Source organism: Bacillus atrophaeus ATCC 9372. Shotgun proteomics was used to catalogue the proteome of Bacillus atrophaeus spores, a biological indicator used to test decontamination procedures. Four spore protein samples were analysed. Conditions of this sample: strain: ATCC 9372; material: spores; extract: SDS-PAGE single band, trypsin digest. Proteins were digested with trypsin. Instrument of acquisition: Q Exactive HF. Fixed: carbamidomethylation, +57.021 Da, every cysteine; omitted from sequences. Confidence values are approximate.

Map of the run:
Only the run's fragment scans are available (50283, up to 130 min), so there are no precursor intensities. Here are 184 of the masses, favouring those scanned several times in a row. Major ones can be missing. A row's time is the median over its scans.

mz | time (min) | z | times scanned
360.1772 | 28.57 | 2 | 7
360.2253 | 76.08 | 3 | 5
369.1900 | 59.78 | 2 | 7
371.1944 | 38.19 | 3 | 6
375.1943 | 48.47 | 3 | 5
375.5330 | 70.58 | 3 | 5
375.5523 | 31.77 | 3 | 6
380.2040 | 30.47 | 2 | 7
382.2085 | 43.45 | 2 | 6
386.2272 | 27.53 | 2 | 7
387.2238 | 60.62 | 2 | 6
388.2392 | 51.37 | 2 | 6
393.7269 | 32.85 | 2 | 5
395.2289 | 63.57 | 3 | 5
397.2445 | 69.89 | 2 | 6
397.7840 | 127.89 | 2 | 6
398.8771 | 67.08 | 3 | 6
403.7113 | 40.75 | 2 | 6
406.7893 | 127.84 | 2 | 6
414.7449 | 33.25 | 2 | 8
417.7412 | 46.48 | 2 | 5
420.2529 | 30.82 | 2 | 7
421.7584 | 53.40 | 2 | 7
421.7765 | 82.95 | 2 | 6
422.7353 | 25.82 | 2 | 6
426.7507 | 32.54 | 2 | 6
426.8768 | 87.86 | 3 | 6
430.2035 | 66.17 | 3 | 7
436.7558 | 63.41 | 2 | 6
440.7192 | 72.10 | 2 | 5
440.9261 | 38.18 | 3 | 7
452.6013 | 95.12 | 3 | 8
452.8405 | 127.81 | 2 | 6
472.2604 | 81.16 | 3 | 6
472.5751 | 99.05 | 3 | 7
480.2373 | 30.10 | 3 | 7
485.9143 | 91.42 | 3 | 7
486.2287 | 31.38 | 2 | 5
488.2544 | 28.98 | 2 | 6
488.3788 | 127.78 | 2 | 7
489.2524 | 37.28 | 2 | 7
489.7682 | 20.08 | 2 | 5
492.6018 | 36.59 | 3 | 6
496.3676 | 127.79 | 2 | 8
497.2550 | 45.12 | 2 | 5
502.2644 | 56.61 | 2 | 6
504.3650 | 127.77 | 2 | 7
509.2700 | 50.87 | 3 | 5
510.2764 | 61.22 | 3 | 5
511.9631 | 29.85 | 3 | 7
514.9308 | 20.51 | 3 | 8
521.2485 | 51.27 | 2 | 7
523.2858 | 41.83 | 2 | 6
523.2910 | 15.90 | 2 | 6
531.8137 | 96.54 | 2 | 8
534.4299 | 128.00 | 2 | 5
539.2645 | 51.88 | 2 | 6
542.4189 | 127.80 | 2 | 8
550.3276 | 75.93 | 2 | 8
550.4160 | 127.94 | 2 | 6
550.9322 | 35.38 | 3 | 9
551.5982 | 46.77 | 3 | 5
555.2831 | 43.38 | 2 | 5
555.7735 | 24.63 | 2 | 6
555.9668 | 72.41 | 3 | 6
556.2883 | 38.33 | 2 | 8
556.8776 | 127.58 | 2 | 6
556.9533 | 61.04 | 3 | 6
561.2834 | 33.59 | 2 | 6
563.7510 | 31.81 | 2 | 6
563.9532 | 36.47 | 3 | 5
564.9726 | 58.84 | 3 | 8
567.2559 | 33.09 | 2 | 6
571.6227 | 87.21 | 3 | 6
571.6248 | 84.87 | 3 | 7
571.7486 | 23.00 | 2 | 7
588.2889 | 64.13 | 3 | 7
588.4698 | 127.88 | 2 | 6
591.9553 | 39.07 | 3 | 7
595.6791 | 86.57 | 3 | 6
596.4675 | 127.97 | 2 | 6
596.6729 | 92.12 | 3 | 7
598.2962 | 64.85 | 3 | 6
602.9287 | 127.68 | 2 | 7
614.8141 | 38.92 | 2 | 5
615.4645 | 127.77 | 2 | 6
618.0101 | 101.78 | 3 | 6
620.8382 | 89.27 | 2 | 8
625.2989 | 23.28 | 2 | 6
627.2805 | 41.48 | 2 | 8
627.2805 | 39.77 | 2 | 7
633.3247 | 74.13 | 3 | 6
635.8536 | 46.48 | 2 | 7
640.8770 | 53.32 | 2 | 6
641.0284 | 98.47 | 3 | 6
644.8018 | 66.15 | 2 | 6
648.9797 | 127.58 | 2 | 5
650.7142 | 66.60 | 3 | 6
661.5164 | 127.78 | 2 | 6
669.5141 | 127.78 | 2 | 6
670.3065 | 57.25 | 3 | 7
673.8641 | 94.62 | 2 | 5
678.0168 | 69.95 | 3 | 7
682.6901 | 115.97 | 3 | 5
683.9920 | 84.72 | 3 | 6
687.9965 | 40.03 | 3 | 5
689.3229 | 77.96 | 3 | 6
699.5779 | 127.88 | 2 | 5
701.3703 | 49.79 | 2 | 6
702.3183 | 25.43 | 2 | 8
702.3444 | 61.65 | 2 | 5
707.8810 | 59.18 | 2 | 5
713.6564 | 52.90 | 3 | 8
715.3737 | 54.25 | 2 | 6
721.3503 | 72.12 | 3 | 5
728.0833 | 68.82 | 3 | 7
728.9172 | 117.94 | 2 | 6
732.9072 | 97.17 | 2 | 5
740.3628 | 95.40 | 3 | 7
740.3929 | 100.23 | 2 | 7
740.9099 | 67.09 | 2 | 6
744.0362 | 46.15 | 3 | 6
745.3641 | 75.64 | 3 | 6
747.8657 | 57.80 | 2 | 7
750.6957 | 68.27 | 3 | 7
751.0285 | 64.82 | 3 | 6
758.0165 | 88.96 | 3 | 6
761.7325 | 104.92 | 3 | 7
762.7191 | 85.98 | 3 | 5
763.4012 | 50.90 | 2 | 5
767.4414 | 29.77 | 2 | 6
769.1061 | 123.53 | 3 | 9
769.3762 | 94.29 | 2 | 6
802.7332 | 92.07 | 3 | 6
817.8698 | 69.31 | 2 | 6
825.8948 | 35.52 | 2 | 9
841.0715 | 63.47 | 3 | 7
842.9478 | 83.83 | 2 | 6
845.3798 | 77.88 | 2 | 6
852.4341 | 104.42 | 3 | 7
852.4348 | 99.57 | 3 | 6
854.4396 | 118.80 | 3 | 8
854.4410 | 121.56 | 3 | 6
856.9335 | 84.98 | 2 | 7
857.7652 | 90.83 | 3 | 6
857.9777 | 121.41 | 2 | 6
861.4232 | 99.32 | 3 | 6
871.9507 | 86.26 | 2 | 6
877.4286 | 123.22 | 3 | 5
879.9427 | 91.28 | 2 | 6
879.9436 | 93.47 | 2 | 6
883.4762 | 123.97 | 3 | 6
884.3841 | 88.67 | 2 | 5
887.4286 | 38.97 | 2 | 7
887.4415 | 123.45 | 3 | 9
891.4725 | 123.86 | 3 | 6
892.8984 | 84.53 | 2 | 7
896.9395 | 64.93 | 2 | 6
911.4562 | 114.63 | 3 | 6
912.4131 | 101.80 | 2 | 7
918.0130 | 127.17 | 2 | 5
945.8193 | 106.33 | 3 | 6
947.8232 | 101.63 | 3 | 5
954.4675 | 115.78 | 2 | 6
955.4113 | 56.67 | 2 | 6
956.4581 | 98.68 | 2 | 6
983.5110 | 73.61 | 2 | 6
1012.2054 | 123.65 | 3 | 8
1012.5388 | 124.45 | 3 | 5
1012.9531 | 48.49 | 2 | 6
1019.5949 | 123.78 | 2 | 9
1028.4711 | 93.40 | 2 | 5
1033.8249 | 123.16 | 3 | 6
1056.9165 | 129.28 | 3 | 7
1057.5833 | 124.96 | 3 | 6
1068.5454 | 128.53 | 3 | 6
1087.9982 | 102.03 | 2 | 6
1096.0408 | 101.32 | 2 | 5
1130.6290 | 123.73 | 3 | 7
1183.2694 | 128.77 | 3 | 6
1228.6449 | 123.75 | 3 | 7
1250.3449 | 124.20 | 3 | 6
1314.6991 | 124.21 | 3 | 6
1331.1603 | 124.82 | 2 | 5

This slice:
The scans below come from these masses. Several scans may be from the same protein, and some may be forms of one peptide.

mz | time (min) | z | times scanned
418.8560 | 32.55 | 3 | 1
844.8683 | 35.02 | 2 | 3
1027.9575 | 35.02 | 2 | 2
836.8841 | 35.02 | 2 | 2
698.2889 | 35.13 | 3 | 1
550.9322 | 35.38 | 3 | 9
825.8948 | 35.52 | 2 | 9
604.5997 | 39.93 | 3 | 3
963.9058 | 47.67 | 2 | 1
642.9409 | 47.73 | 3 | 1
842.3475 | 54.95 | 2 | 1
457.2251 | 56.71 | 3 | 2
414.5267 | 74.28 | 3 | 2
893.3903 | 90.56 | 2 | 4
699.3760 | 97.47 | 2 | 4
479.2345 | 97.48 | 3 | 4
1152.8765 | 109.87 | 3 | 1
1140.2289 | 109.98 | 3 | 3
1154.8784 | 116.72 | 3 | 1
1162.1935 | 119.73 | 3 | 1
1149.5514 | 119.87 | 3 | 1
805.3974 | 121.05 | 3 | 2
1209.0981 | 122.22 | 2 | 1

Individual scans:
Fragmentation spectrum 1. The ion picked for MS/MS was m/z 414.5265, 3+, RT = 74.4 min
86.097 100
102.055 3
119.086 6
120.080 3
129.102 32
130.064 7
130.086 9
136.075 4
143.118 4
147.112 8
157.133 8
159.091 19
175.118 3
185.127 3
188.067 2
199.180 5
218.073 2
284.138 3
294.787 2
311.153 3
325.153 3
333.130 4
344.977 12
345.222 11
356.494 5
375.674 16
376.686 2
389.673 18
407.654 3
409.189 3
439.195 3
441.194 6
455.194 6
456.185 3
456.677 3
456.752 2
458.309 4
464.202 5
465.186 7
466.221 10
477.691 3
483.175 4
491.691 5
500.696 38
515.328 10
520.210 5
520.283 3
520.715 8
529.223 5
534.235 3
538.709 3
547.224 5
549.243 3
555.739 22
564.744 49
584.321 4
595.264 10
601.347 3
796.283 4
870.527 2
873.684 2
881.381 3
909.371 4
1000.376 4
Fragment annotation: no ion series assigned
Peptide matches: unknown

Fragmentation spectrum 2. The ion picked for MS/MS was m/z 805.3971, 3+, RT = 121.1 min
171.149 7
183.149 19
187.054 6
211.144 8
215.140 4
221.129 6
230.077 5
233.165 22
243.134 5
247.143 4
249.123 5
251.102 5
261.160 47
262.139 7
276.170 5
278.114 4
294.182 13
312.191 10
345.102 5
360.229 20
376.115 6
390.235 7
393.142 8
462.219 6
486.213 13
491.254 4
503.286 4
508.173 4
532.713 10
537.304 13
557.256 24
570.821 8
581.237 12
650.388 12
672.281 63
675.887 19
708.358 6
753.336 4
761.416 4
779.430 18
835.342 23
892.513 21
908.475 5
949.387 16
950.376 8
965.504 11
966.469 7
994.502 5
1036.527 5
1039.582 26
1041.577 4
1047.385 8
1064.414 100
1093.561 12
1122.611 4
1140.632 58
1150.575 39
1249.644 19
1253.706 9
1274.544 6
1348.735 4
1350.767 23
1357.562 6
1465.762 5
Fragment annotation: no ion series assigned
Peptide matches: unidentified

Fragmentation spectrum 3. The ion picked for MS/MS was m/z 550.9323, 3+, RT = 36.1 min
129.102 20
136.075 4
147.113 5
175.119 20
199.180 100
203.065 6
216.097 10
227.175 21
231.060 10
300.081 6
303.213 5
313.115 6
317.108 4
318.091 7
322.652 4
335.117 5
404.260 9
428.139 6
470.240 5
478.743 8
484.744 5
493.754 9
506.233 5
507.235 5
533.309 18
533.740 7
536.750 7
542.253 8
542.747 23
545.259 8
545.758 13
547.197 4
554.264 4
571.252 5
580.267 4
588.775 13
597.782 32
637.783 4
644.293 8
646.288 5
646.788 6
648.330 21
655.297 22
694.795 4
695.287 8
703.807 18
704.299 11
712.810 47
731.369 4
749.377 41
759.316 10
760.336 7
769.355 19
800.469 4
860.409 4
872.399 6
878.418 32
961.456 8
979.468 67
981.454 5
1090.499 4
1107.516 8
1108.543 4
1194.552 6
Fragment annotation: 175.12 y1 +R | 303.21 y2 +K | 404.26 y3 +T | 648.33 y5 +DE | 749.38 y6 +T | 878.42 y7 +E | 979.47 y8 +T | 1107.52 y9 +Q | 554.26 y9++ | 1194.55 y10 +S | 597.78 y10++ | 655.30 y11++ +D | 712.81 y12++ +D | 769.36 y13++ +L | 227.18 b2 +LL | 731.37 y6-H2O | 860.41 y7-H2O | 961.46 y8-H2O | 1090.50 y9-NH3 | 545.76 y9-NH3++ | 588.78 y10-H2O++ | 646.29 y11-H2O++ | 646.79 y11-NH3++ | 703.81 y12-H2O++ | 704.30 y12-NH3++ | 199.18 a2 | 545.26 precursor-NH3+++ | 203.07 DS internal | 216.10 SQ internal | 231.06 DD internal | 300.08 DDS-H2O internal | 318.09 DDS internal
Peptide matches: {"LLDDSQTETDETKR": "99%"}
Source protein: Oligopeptide ABC transporter (Binding lipoprotein) (BATR1942_03350, A0ABM5LUU7)

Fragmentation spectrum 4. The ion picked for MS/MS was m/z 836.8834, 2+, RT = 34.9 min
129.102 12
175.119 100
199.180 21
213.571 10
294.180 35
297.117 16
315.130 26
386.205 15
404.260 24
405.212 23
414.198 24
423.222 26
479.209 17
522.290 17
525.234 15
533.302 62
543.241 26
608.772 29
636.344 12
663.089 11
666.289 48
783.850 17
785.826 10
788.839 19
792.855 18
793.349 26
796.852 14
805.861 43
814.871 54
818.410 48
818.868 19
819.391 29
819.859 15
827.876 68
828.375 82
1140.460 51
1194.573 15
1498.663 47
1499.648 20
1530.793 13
Fragment annotation: 175.12 y1 +R | 404.26 y3 +TK | 533.30 y4 +E | 479.21 b4 | 1140.46 b10 | 199.18 a2 | 827.88 precursor-H2O++ | 828.38 precursor-NH3++
Peptide matches: {"LLDDSQTETDETKR with a sodium ion in place of a proton (+21.982 Da); the site is not settled": "35%"}
Source protein: Oligopeptide ABC transporter (Binding lipoprotein) (BATR1942_03350, A0ABM5LUU7), if the peptide is right

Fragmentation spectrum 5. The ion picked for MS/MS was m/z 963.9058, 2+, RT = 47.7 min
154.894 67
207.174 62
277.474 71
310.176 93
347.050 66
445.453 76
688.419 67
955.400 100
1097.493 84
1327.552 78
Fragment annotation: 310.18 y2 +YK | 1097.49 y9 | 955.40 precursor-NH3++
Peptide matches: {"DKEGGNNDTGWENAEYK": "60%"}
Source protein: Oligopeptide ABC transporter (Binding lipoprotein) (BATR1942_03350, A0ABM5LUU7), if the peptide is right

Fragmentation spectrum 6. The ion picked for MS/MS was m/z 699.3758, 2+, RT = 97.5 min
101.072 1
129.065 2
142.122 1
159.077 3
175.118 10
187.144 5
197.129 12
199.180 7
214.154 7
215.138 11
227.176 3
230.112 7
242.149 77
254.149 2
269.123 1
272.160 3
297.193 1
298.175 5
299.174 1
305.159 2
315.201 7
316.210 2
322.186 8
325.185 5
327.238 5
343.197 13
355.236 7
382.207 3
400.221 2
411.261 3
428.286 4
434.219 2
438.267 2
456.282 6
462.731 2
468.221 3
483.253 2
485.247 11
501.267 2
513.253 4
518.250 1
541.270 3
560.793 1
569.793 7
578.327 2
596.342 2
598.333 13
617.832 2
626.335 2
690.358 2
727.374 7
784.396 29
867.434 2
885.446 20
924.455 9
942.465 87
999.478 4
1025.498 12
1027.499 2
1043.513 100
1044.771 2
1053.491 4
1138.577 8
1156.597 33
Fragment annotation: 175.12 y1 +R | 322.19 y2 +F | 485.25 y3 +Y | 598.33 y4 +I | 727.37 y5 +E | 784.40 y6 +G | 885.45 y7 +T | 942.47 y8 +G | 1043.51 y9 +T | 1156.60 y10 +L | 129.07 b2 +GA | 242.15 b3 +I | 355.24 b4 +L | 456.28 b5 +T | 305.16 y2-NH3 | 468.22 y3-NH3 | 867.43 y7-H2O | 434.22 y7-H2O++ | 924.46 y8-H2O | 462.73 y8-H2O++ | 1025.50 y9-H2O | 513.25 y9-H2O++ | 1138.58 y10-H2O | 569.79 y10-H2O++ | 626.34 y11-H2O++ | 438.27 b5-H2O | 596.34 b7-H2O | 101.07 a2 | 214.15 a3 | 327.24 a4 | 428.29 a5 | 159.08 TG internal | 187.14 LT-CO internal | 197.13 LT-H2O internal | 199.18 IL-CO internal | 215.14 LT internal | 227.18 IL internal | 254.15 LTG-H2O internal | 272.16 LTG internal
Peptide matches: {"GAILTGTGEIYFR": "99%"}
Source protein: Oligopeptide ABC transporter (Binding lipoprotein) (BATR1942_03350, A0ABM5LUU7)

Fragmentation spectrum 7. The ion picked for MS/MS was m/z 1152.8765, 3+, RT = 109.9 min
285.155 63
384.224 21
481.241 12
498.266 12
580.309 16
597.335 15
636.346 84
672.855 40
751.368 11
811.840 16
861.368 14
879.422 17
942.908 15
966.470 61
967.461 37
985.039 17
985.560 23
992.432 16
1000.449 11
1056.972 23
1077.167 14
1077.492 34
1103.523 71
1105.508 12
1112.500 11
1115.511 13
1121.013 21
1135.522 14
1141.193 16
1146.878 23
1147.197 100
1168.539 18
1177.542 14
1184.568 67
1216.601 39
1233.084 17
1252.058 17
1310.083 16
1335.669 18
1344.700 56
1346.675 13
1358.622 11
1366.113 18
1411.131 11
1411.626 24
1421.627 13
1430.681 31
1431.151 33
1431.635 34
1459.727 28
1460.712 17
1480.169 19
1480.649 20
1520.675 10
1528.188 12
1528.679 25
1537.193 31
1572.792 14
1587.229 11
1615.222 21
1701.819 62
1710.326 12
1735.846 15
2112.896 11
Fragment annotation: 636.35 y5 | 751.37 y6 +D | 879.42 y7 +Q | 966.47 y8 +S | 1103.52 y9 +H | 1216.60 y10 +L | 1344.70 y11 +K | 672.86 y11++ | 1459.73 y12 +D | 1572.79 y13 +I | 1735.85 y14 +Y | 1233.08 y20++ | 1366.11 y22++ +LD[Cation:Ca] | 1480.17 y24++ +VE | 1537.19 y25++ +N | 1615.22 y27++ +GV | 1077.17 y27+++ | 285.16 b3 +NLG | 384.22 b4 +V | 498.27 b5 +N | 597.34 b6 +V | 992.43 b9 +ELD[Cation:Ca] | 2112.90 b18 | 1121.01 b19++ +K | 1177.54 b20++ +L | 1411.13 b24++ | 1421.63 y23-H2O++ | 1528.19 y25-H2O++ | 1528.68 y25-NH3++ | 481.24 b5-NH3 | 580.31 b6-NH3 | 1112.50 b19-NH3++ | 1168.54 b20-H2O++ | 1146.88 precursor-H2O+++ | 1147.20 precursor-NH3+++ | 1411.63 b24++ isotope
Peptide matches: {"NLGVNVELDNSEWNVYIDKLHSQDYQIGR with a calcium ion in place of two protons (+37.947 Da); the site is not settled": "90%"}
Source protein: Oligopeptide ABC transporter (Binding lipoprotein) (BATR1942_03350, A0ABM5LUU7)

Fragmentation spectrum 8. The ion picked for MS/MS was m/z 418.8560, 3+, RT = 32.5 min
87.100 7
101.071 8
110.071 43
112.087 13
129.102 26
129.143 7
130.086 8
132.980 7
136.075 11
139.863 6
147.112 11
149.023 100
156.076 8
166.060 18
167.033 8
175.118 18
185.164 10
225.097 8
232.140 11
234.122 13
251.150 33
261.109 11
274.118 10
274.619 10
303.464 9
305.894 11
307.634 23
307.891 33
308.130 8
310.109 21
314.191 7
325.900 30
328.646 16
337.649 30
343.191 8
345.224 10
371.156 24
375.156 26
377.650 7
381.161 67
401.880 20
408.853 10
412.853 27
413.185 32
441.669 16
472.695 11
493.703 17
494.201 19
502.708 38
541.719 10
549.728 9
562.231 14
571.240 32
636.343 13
Fragment annotation: 175.12 y1 +R | 232.14 y2 +G | 345.22 y3 +I | 636.34 y5 +YQ | 502.71 y8++ +SQD[Cation:Ca] | 571.24 y9++ +H | 381.16 y9+++ | 251.15 b2 +LH | 310.11 b5++ +SQD[Cation:Ca] | 493.70 y8-H2O++ | 562.23 y9-H2O++ | 412.85 precursor-H2O+++ | 413.19 precursor-NH3+++ | 101.07 Q immonium | 110.07 H immonium | 112.09 R-NH3 immonium | 136.08 Y immonium | 494.20 y8-H2O++ isotope
Peptide matches: {"LHSQDYQIGR + a calcium ion in place of two protons (+37.947 Da) (site open)": "90%"}
Source protein: Oligopeptide ABC transporter (Binding lipoprotein) (BATR1942_03350, A0ABM5LUU7)

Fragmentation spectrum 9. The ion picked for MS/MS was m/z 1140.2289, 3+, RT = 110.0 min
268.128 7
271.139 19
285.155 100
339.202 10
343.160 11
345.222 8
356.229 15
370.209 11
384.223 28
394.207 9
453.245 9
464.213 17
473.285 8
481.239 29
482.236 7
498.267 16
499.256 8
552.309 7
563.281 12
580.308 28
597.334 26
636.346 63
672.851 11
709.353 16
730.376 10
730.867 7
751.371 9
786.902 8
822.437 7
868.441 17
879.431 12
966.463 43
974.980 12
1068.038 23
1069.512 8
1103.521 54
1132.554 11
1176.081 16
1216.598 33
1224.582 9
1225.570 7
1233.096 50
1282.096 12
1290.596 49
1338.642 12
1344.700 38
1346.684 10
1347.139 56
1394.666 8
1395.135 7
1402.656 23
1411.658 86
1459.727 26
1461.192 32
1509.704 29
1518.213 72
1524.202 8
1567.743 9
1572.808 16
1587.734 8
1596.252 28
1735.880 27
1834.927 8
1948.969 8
Compared with scan 7, this peptide measures about 37.94 Da lighter. The peaks in common include scan 7's y9, y10, y11, y11++, y12, y13, y14 and y20++. Shifted by that mass, divided by the ion's charge: that scan's y22++ to 1347.14, y24++ to 1461.19, y25++ to 1518.21, y27++ to 1596.25.
Fragment annotation: 345.22 y3 +IGR | 473.29 y4 +Q | 636.35 y5 +Y | 751.37 y6 +D | 879.43 y7 +Q | 966.46 y8 +S | 1103.52 y9 +H | 1216.60 y10 +L | 1344.70 y11 +K | 672.85 y11++ | 1459.73 y12 +D | 730.38 y12++ | 1572.81 y13 +I | 786.90 y13++ | 1735.88 y14 +Y | 868.44 y14++ | 1834.93 y15 +V | 1948.97 y16 +N | 974.98 y16++ | 1068.04 y17++ +W | 1132.55 y18++ +E | 1176.08 y19++ +S | 1233.10 y20++ +N | 1290.60 y21++ +D | 1347.14 y22++ +L | 1411.66 y23++ +E | 1461.19 y24++ +V | 1518.21 y25++ +N | 1567.74 y26++ +V | 1596.25 y27++ +G | 285.16 b3 +NLG | 384.22 b4 +V | 498.27 b5 +N | 597.33 b6 +V | 1224.58 y20-NH3++ | 1282.10 y21-NH3++ | 1338.64 y22-NH3++ | 1402.66 y23-H2O++ | 1509.70 y25-NH3++ | 1587.73 y27-NH3++ | 268.13 b3-NH3 | 481.24 b5-NH3 | 580.31 b6-NH3 | 709.35 b7-NH3 | 822.44 b8-NH3 | 356.23 a4 | 271.14 GVN internal | 343.16 NVE internal | 370.21 GVNV internal
Peptide matches: {"NLGVNVELDNSEWNVYIDKLHSQDYQIGR": "99%"}
Source protein: Oligopeptide ABC transporter (Binding lipoprotein) (BATR1942_03350, A0ABM5LUU7)

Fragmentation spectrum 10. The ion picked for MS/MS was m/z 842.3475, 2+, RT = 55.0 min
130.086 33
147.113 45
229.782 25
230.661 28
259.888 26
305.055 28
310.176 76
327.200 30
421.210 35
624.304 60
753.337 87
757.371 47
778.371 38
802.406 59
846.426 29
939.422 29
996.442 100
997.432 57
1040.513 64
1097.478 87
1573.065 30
Fragment annotation: 147.11 y1 +K | 310.18 y2 +Y | 624.30 y5 +NAE | 753.34 y6 +E | 939.42 y7 +W | 996.44 y8 +G | 130.09 y1-NH3 | 421.21 y3-H2O
Peptide matches: {"EGGNNDTGWENAEYK": "99%"}
Source protein: Oligopeptide ABC transporter (Binding lipoprotein) (BATR1942_03350, A0ABM5LUU7)

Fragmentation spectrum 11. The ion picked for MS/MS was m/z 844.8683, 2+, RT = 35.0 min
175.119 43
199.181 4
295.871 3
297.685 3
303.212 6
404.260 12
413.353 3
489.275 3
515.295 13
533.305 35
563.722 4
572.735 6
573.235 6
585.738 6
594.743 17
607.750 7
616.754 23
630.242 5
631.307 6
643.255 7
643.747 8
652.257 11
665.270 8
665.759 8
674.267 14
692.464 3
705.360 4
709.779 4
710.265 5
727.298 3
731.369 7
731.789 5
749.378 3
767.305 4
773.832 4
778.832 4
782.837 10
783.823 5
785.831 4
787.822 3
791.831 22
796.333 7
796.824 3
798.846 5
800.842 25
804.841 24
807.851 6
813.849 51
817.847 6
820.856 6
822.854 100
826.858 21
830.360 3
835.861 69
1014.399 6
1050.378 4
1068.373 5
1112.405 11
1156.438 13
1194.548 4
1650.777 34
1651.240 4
Fragment annotation: no ion series assigned
Peptide matches: no peptide assigned

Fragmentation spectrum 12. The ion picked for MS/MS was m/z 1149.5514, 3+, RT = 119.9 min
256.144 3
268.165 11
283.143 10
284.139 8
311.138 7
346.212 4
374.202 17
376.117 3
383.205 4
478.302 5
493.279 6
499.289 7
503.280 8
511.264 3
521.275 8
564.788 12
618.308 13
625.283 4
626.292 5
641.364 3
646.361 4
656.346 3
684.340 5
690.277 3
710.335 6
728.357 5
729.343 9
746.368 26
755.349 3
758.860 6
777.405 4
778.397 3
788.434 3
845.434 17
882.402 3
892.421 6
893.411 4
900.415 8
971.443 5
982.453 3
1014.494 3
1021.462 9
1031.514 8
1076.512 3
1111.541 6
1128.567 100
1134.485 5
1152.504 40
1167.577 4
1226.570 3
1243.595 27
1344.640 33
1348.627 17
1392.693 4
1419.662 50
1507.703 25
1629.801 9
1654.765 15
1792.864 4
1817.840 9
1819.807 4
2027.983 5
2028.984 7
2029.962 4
Fragment annotation: 503.28 y4 | 618.31 y5 +D | 746.37 y6 +Q | 845.43 y7 +V | 1031.51 y8 +W | 1128.57 y9 +P | 564.79 y9++ | 1243.60 y10 +D | 1344.64 y11 +T | 1507.70 y12 +Y | 1654.77 y13 +F | 1817.84 y14 +Y | 2027.98 y16 +PI | 1014.49 y16++ | 499.29 b5 | 646.36 b6 +F | 892.42 b8 +MD | 1021.46 b9 +E | 1152.50 b10 +M | 625.28 b11++ +P | 1348.63 b12 +V | 1419.66 b13 +A | 710.34 b13++ | 758.86 b14++ +P | 1629.80 b15 +I | 1792.86 b16 +Y | 728.36 y6-H2O | 729.34 y6-NH3 | 1111.54 y9-NH3 | 1226.57 y10-NH3 | 900.42 y14-H2O++ | 1134.49 b10-H2O | 256.14 PW-CO internal | 268.17 PVA internal | 283.14 YF-CO internal | 284.14 PW internal | 311.14 YF internal | 376.12 MDE internal | 383.21 PWV internal | 478.30 PVAPI internal | 511.26 PWVQ internal | 521.28 PIYF internal | 626.29 PWVQD internal | 641.36 PVAPIY internal | 684.34 PIYFY internal | 2028.98 y16 isotope
Peptide matches: {"KAEGIFMDEMPVAPIYFYTDPWVQDENLK": "99%"}
Source protein: Oligopeptide ABC transporter (Binding lipoprotein) (BATR1942_03350, A0ABM5LUU7)

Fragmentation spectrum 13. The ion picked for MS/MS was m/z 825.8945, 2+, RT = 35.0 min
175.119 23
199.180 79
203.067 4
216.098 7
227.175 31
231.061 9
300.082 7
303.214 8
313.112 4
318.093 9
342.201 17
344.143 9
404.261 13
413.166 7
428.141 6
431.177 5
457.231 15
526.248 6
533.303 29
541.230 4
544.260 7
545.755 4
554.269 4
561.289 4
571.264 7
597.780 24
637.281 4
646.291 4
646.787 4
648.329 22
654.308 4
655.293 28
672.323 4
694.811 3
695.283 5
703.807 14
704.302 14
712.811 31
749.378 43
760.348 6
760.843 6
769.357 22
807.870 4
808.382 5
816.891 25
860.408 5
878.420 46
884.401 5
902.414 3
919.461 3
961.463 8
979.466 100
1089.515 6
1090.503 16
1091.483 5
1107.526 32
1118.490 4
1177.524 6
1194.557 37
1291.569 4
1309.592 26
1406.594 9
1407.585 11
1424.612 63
Same neutral mass as scan 3, at another charge. Recurring here: that scan's y8, y9, y9++, y10, y10++, y11++, y12++ and y13++.
Fragment annotation: 175.12 y1 +R | 303.21 y2 +K | 404.26 y3 +T | 533.30 y4 +E | 648.33 y5 +D | 749.38 y6 +T | 878.42 y7 +E | 979.47 y8 +T | 1107.53 y9 +Q | 554.27 y9++ | 1194.56 y10 +S | 597.78 y10++ | 1309.59 y11 +D | 655.29 y11++ | 1424.61 y12 +D | 712.81 y12++ | 769.36 y13++ +L | 227.18 b2 +LL | 342.20 b3 +D | 457.23 b4 +D | 544.26 b5 +S | 672.32 b6 +Q | 902.41 b8 +TE | 1118.49 b10 +TD | 860.41 y7-H2O | 961.46 y8-H2O | 1089.52 y9-H2O | 1090.50 y9-NH3 | 545.76 y9-NH3++ | 1177.52 y10-NH3 | 1291.57 y11-H2O | 646.29 y11-H2O++ | 646.79 y11-NH3++ | 1406.59 y12-H2O | 1407.59 y12-NH3 | 703.81 y12-H2O++ | 704.30 y12-NH3++ | 760.35 y13-H2O++ | 760.84 y13-NH3++ | 526.25 b5-H2O | 654.31 b6-H2O | 884.40 b8-H2O | 199.18 a2 | 816.89 precursor-H2O++ | 203.07 DS internal | 216.10 SQ internal | 231.06 DD internal | 300.08 DDS-H2O internal | 318.09 DDS internal | 344.14 LDD internal | 431.18 LDDS internal
Peptide matches: {"LLDDSQTETDETKR": "99%"}
Source protein: Oligopeptide ABC transporter (Binding lipoprotein) (BATR1942_03350, A0ABM5LUU7)

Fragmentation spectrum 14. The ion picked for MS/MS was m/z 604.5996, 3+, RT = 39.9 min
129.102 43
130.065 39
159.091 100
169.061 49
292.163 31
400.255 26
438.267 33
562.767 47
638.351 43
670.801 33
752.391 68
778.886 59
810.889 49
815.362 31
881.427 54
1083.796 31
Relative to scan 10, this peptide measures about 128.10 Da heavier. Moved by the same mass: that scan's y2 to 438.27 (y3 here), y5 to 752.39 (y6 here), y6 to 881.43 (y7 here).
Fragment annotation: 438.27 y3 +YKK | 638.35 y5 +AE | 752.39 y6 +N | 881.43 y7 +E | 562.77 y9++ +GW | 670.80 y11++ +DT | 129.10 y1-H2O | 169.06 b2-H2O | 292.16 YK internal | 159.09 W immonium
Peptide matches: {"EGGNNDTGWENAEYKK": "90%"}
Source protein: Oligopeptide ABC transporter (Binding lipoprotein) (BATR1942_03350, A0ABM5LUU7)

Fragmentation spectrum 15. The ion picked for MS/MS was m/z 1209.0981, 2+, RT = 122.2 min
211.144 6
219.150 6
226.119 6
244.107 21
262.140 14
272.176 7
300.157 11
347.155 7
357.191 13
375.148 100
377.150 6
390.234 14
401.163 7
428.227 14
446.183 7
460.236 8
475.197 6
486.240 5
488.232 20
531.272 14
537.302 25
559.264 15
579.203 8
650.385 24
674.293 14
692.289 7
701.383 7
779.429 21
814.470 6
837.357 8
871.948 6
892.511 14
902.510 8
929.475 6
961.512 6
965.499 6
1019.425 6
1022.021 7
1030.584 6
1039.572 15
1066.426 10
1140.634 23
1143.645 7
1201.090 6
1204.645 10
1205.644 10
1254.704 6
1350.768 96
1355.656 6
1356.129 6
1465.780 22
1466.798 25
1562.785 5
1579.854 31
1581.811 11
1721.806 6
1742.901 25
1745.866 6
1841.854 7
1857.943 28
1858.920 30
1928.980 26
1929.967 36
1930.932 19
Fragment annotation: 262.14 y2 +DK | 390.23 y3 +K | 537.30 y4 +F | 650.39 y5 +L | 779.43 y6 +E | 892.51 y7 +L | 1039.57 y8 +F | 1140.63 y9 +T | 1350.77 y11 +PI | 1465.78 y12 +D | 1579.85 y13 +N | 1742.90 y14 +Y | 871.95 y14++ | 1857.94 y15 +D | 929.48 y15++ | 1928.98 y16 +A | 375.15 b3 +MGW | 488.23 b4 +L | 559.26 b5 +A | 674.29 b6 +D | 837.36 b7 +Y | 1066.43 b9 +ND | 1562.79 y13-NH3 | 347.16 a3 | 460.24 a4 | 531.27 a5 | 211.14 PI internal | 244.11 GW internal | 300.16 LAD internal | 357.19 GWL internal | 428.23 GWLA internal | 701.38 PITFLE internal | 1929.97 y16 isotope
Peptide matches: {"MGWLADYNDPITFLELFKDK selected as M+1": "99%"}
Source protein: Oligopeptide ABC transporter (Binding lipoprotein) (BATR1942_03350, A0ABM5LUU7)

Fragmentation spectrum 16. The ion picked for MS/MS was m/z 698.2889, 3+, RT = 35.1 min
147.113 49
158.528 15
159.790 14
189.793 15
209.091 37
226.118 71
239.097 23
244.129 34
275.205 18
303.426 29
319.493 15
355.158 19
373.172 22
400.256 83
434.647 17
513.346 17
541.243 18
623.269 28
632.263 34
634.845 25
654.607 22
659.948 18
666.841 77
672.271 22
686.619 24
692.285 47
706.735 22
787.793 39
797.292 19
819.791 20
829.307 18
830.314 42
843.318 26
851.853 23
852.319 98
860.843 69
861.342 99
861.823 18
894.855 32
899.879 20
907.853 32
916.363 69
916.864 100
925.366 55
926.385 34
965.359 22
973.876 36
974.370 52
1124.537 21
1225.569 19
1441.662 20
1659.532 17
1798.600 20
Fragment annotation: no ion series assigned
Peptide matches: not identified

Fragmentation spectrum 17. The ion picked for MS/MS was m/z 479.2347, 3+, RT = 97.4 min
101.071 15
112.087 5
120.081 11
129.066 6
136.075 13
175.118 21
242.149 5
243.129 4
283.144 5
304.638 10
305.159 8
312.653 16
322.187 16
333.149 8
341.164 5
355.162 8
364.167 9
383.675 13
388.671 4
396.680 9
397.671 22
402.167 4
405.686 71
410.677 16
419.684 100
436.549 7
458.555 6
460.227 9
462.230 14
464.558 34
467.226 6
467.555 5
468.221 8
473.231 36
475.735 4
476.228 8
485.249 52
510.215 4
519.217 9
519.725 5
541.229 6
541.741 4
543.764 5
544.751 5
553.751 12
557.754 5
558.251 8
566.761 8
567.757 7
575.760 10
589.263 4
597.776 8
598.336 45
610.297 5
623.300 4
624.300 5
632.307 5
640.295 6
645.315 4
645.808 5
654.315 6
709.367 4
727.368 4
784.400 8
Fragment annotation: no ion series assigned
Peptide matches: none found

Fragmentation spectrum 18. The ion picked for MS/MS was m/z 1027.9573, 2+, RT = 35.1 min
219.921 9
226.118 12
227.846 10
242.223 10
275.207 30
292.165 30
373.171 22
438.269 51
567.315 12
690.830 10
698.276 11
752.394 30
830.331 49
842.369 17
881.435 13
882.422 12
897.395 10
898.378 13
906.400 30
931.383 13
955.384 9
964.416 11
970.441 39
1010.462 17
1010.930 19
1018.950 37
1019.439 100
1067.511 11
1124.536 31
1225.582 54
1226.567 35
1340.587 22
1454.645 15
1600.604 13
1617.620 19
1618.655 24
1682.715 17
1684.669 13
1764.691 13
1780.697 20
Compared with scan 14, this peptide measures about 243.12 Da heavier. The peaks in common include scan 14's y3, y6 and y7.
Fragment annotation: 275.21 y2 +KK | 438.27 y3 +Y | 567.32 y4 +E | 752.39 y6 +NA | 881.44 y7 +E | 1067.51 y8 +W | 1124.54 y9 +G | 1225.58 y10 +T | 1454.65 y12 +ND | 1682.72 y15 +GGN | 906.40 y16++ +E | 970.44 y17++ +K | 373.17 b3 +DKE | 830.33 b8 | 931.38 b9 +T | 1617.62 b15 | 1780.70 b16 +Y | 897.40 y16-H2O++ | 226.12 b2-H2O | 698.28 b7-NH3 | 1600.60 b15-NH3 | 1018.95 precursor-H2O++ | 1019.44 precursor-NH3++ | 292.17 YK internal
Peptide matches: {"DKEGGNNDTGWENAEYKK": "99%"}
Source protein: Oligopeptide ABC transporter (Binding lipoprotein) (BATR1942_03350, A0ABM5LUU7)

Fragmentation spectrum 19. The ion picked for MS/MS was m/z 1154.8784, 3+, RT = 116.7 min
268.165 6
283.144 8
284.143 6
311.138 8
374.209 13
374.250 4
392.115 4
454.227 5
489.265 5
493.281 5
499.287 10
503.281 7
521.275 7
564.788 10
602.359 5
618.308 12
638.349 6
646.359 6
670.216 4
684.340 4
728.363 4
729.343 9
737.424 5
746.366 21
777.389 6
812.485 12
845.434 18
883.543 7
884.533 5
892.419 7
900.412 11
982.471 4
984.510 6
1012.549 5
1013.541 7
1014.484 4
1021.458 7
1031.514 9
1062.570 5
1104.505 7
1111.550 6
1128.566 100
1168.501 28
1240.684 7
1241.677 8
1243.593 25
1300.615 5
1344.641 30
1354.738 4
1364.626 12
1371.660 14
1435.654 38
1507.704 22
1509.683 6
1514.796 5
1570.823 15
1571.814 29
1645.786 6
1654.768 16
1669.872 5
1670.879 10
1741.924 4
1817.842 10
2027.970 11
Compared with scan 12, the neutral mass is about 15.98 Da heavier. The peaks in common include that scan's y9++, y10, y11, y12, y13, y14, y16 and y16++. Shifted by that mass: that scan's b10 to 1168.50, b12 to 1364.63, b13 to 1435.65, b15 to 1645.79.
Fragment annotation: 503.28 y4 | 618.31 y5 +D | 746.37 y6 +Q | 845.43 y7 +V | 1031.51 y8 +W | 1128.57 y9 +P | 564.79 y9++ | 1243.59 y10 +D | 1344.64 y11 +T | 1507.70 y12 +Y | 1654.77 y13 +F | 1817.84 y14 +Y | 2027.97 y16 +PI | 1014.48 y16++ | 499.29 b5 | 646.36 b6 +F | 777.39 b7 +M | 892.42 b8 +D | 1021.46 b9 +E | 1168.50 b10 +M[Oxidation] | 1364.63 b12 +PV | 1435.65 b13 +A | 1645.79 b15 +PI | 728.36 y6-H2O | 729.34 y6-NH3 | 1111.55 y9-NH3 | 900.41 y14-H2O++ | 1104.51 b10-CH4SO | 1300.62 b12-CH4SO | 1371.66 b13-CH4SO | 268.17 PVA internal | 283.14 YF-CO internal | 311.14 YF internal | 374.21 PIY internal | 521.28 PIYF internal | 684.34 PIYFY internal
Peptide matches: {"KAEGIFMDEM[Oxidation]PVAPIYFYTDPWVQDENLK": "99%"}
Source protein: Oligopeptide ABC transporter (Binding lipoprotein) (BATR1942_03350, A0ABM5LUU7)
Probably co-isolated: IAVGPEAVGCIDIEAPIIDNLK, charge 2, m/z 1154.12; its peaks: 489.27 y4 | 638.35 b7 | 812.49 y7 | 1669.87 y15

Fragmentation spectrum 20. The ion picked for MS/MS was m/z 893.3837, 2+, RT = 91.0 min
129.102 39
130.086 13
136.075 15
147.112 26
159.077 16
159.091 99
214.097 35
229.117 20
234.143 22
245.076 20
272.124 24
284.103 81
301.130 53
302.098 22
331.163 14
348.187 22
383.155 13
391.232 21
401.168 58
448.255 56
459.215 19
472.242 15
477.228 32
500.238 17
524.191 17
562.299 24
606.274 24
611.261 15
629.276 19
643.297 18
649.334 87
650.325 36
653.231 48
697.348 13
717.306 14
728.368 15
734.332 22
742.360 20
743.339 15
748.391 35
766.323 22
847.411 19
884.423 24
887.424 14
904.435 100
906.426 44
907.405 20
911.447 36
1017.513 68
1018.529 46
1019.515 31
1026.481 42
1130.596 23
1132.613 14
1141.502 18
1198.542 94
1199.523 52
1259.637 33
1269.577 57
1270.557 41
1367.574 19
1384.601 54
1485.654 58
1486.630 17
Fragment annotation: no ion series assigned
Peptide matches: unidentified

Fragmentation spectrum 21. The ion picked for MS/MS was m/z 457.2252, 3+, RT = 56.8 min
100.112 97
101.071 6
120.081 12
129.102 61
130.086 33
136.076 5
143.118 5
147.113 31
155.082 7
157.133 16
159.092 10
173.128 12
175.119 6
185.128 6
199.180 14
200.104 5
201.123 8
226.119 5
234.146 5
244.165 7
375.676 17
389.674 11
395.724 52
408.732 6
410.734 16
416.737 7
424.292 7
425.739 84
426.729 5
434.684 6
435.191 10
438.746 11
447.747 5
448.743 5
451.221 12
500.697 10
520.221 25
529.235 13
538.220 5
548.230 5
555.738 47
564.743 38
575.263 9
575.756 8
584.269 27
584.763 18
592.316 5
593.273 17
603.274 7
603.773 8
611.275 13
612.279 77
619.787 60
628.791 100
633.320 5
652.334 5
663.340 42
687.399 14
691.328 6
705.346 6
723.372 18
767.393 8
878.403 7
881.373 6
Fragment annotation: 147.11 y1 +K | 593.27 y9++ | 628.79 y10++ +A | 185.13 b2 +IA | 612.28 b10++ | 129.10 y1-H2O | 130.09 y1-NH3 | 584.27 y9-H2O++ | 584.76 y9-NH3++ | 619.79 y10-H2O++ | 603.27 b10-H2O++ | 603.77 b10-NH3++ | 157.13 a2 | 451.22 precursor-H2O+++ | 101.07 Q immonium | 159.09 W immonium
Peptide matches: {"IAQAVQEMWKK plus a calcium ion in place of two protons (+37.947 Da), site not determined": "90%"}
Source protein: Oligopeptide ABC transporter (Binding lipoprotein) (BATR1942_03350, A0ABM5LUU7)

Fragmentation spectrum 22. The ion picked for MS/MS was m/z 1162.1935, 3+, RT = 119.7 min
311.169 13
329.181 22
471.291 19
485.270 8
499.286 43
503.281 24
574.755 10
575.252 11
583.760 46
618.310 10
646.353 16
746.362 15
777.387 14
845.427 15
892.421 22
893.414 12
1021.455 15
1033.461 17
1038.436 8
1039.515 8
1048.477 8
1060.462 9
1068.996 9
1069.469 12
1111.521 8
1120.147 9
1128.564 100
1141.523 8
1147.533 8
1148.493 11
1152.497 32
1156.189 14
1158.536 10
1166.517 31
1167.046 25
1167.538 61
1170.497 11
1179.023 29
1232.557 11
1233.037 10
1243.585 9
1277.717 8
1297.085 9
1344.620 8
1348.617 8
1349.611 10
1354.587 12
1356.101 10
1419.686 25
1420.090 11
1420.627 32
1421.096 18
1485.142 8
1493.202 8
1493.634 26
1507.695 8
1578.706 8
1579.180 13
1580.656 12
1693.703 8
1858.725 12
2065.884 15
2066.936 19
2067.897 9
Fragment annotation: no ion series assigned
Peptide matches: no reliable match

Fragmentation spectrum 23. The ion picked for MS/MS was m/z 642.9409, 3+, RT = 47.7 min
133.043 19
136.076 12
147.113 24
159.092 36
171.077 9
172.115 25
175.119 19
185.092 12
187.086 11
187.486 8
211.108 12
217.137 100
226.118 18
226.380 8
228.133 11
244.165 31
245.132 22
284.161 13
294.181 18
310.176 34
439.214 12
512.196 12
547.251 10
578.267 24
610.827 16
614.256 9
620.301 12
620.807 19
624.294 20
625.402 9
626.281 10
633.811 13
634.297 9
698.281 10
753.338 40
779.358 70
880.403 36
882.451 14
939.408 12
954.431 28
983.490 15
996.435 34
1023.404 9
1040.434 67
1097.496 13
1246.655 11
Against scan 18, this peptide measures about 128.10 Da lighter. Shifted by that mass: scan 18's y2 to 147.11 (y1 here), y3 to 310.18 (y2 here), y4 to 439.21 (y3 here), y6 to 624.29 (y5 here), y7 to 753.34 (y6 here).
Fragment annotation: 147.11 y1 +K | 310.18 y2 +Y | 439.21 y3 +E | 624.29 y5 +NA | 753.34 y6 +E | 939.41 y7 +W | 996.44 y8 +G | 1097.50 y9 +T | 187.09 b3++ +DKE | 211.11 y3-H2O++ | 226.12 b2-H2O | 698.28 b7-NH3 | 136.08 Y immonium | 159.09 W immonium
Peptide matches: {"DKEGGNNDTGWENAEYK": "99%"}
Source protein: Oligopeptide ABC transporter (Binding lipoprotein) (BATR1942_03350, A0ABM5LUU7)

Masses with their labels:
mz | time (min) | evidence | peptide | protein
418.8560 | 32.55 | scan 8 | LHSQDYQIGR with a calcium ion in place of two protons (+37.947 Da); the site is not settled | Oligopeptide ABC transporter (Binding lipoprotein) (A0ABM5LUU7)
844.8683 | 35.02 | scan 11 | unknown | -
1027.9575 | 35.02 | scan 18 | DKEGGNNDTGWENAEYKK | Oligopeptide ABC transporter (Binding lipoprotein) (A0ABM5LUU7)
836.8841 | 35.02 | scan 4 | LLDDSQTETDETKR, carrying a sodium ion in place of a proton (+21.982 Da) at an undetermined site (only a guess) | Oligopeptide ABC transporter (Binding lipoprotein) (A0ABM5LUU7), if the peptide is right
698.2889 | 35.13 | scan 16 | unknown | -
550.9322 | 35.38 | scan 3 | LLDDSQTETDETKR | Oligopeptide ABC transporter (Binding lipoprotein) (A0ABM5LUU7)
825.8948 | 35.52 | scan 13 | LLDDSQTETDETKR | Oligopeptide ABC transporter (Binding lipoprotein) (A0ABM5LUU7)
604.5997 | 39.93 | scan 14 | EGGNNDTGWENAEYKK | Oligopeptide ABC transporter (Binding lipoprotein) (A0ABM5LUU7)
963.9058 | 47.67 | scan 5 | DKEGGNNDTGWENAEYK (uncertain) | Oligopeptide ABC transporter (Binding lipoprotein) (A0ABM5LUU7), if the peptide is right
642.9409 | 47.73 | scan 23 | DKEGGNNDTGWENAEYK | Oligopeptide ABC transporter (Binding lipoprotein) (A0ABM5LUU7)
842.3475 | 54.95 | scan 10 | EGGNNDTGWENAEYK | Oligopeptide ABC transporter (Binding lipoprotein) (A0ABM5LUU7)
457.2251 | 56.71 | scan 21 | IAQAVQEMWKK with a calcium ion in place of two protons (+37.947 Da) (unlocalised) | Oligopeptide ABC transporter (Binding lipoprotein) (A0ABM5LUU7)
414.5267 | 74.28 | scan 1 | unknown | -
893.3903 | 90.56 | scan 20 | unknown | -
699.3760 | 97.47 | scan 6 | GAILTGTGEIYFR | Oligopeptide ABC transporter (Binding lipoprotein) (A0ABM5LUU7)
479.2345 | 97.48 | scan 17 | unknown | -
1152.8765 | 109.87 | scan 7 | NLGVNVELDNSEWNVYIDKLHSQDYQIGR + a calcium ion in place of two protons (+37.947 Da) (site open) | Oligopeptide ABC transporter (Binding lipoprotein) (A0ABM5LUU7)
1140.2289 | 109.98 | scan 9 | NLGVNVELDNSEWNVYIDKLHSQDYQIGR | Oligopeptide ABC transporter (Binding lipoprotein) (A0ABM5LUU7)
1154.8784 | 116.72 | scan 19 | KAEGIFMDEM[Oxidation]PVAPIYFYTDPWVQDENLK | Oligopeptide ABC transporter (Binding lipoprotein) (A0ABM5LUU7)
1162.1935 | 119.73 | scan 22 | unknown | -
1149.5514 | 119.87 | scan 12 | KAEGIFMDEMPVAPIYFYTDPWVQDENLK | Oligopeptide ABC transporter (Binding lipoprotein) (A0ABM5LUU7)
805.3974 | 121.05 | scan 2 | unknown | -
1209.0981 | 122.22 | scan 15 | MGWLADYNDPITFLELFKDK selected as M+1 | Oligopeptide ABC transporter (Binding lipoprotein) (A0ABM5LUU7)

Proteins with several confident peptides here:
- Scans 3, 6, 7, 8, 9, 10, 12, 13, 14, 15, 18, 19, 21 and 23: 11 peptides of Oligopeptide ABC transporter (Binding lipoprotein) (BATR1942_03350, A0ABM5LUU7). These scans cover residues 404-493 and 499-540 of its 545 residues. Scans 4 and 5 may belong here too.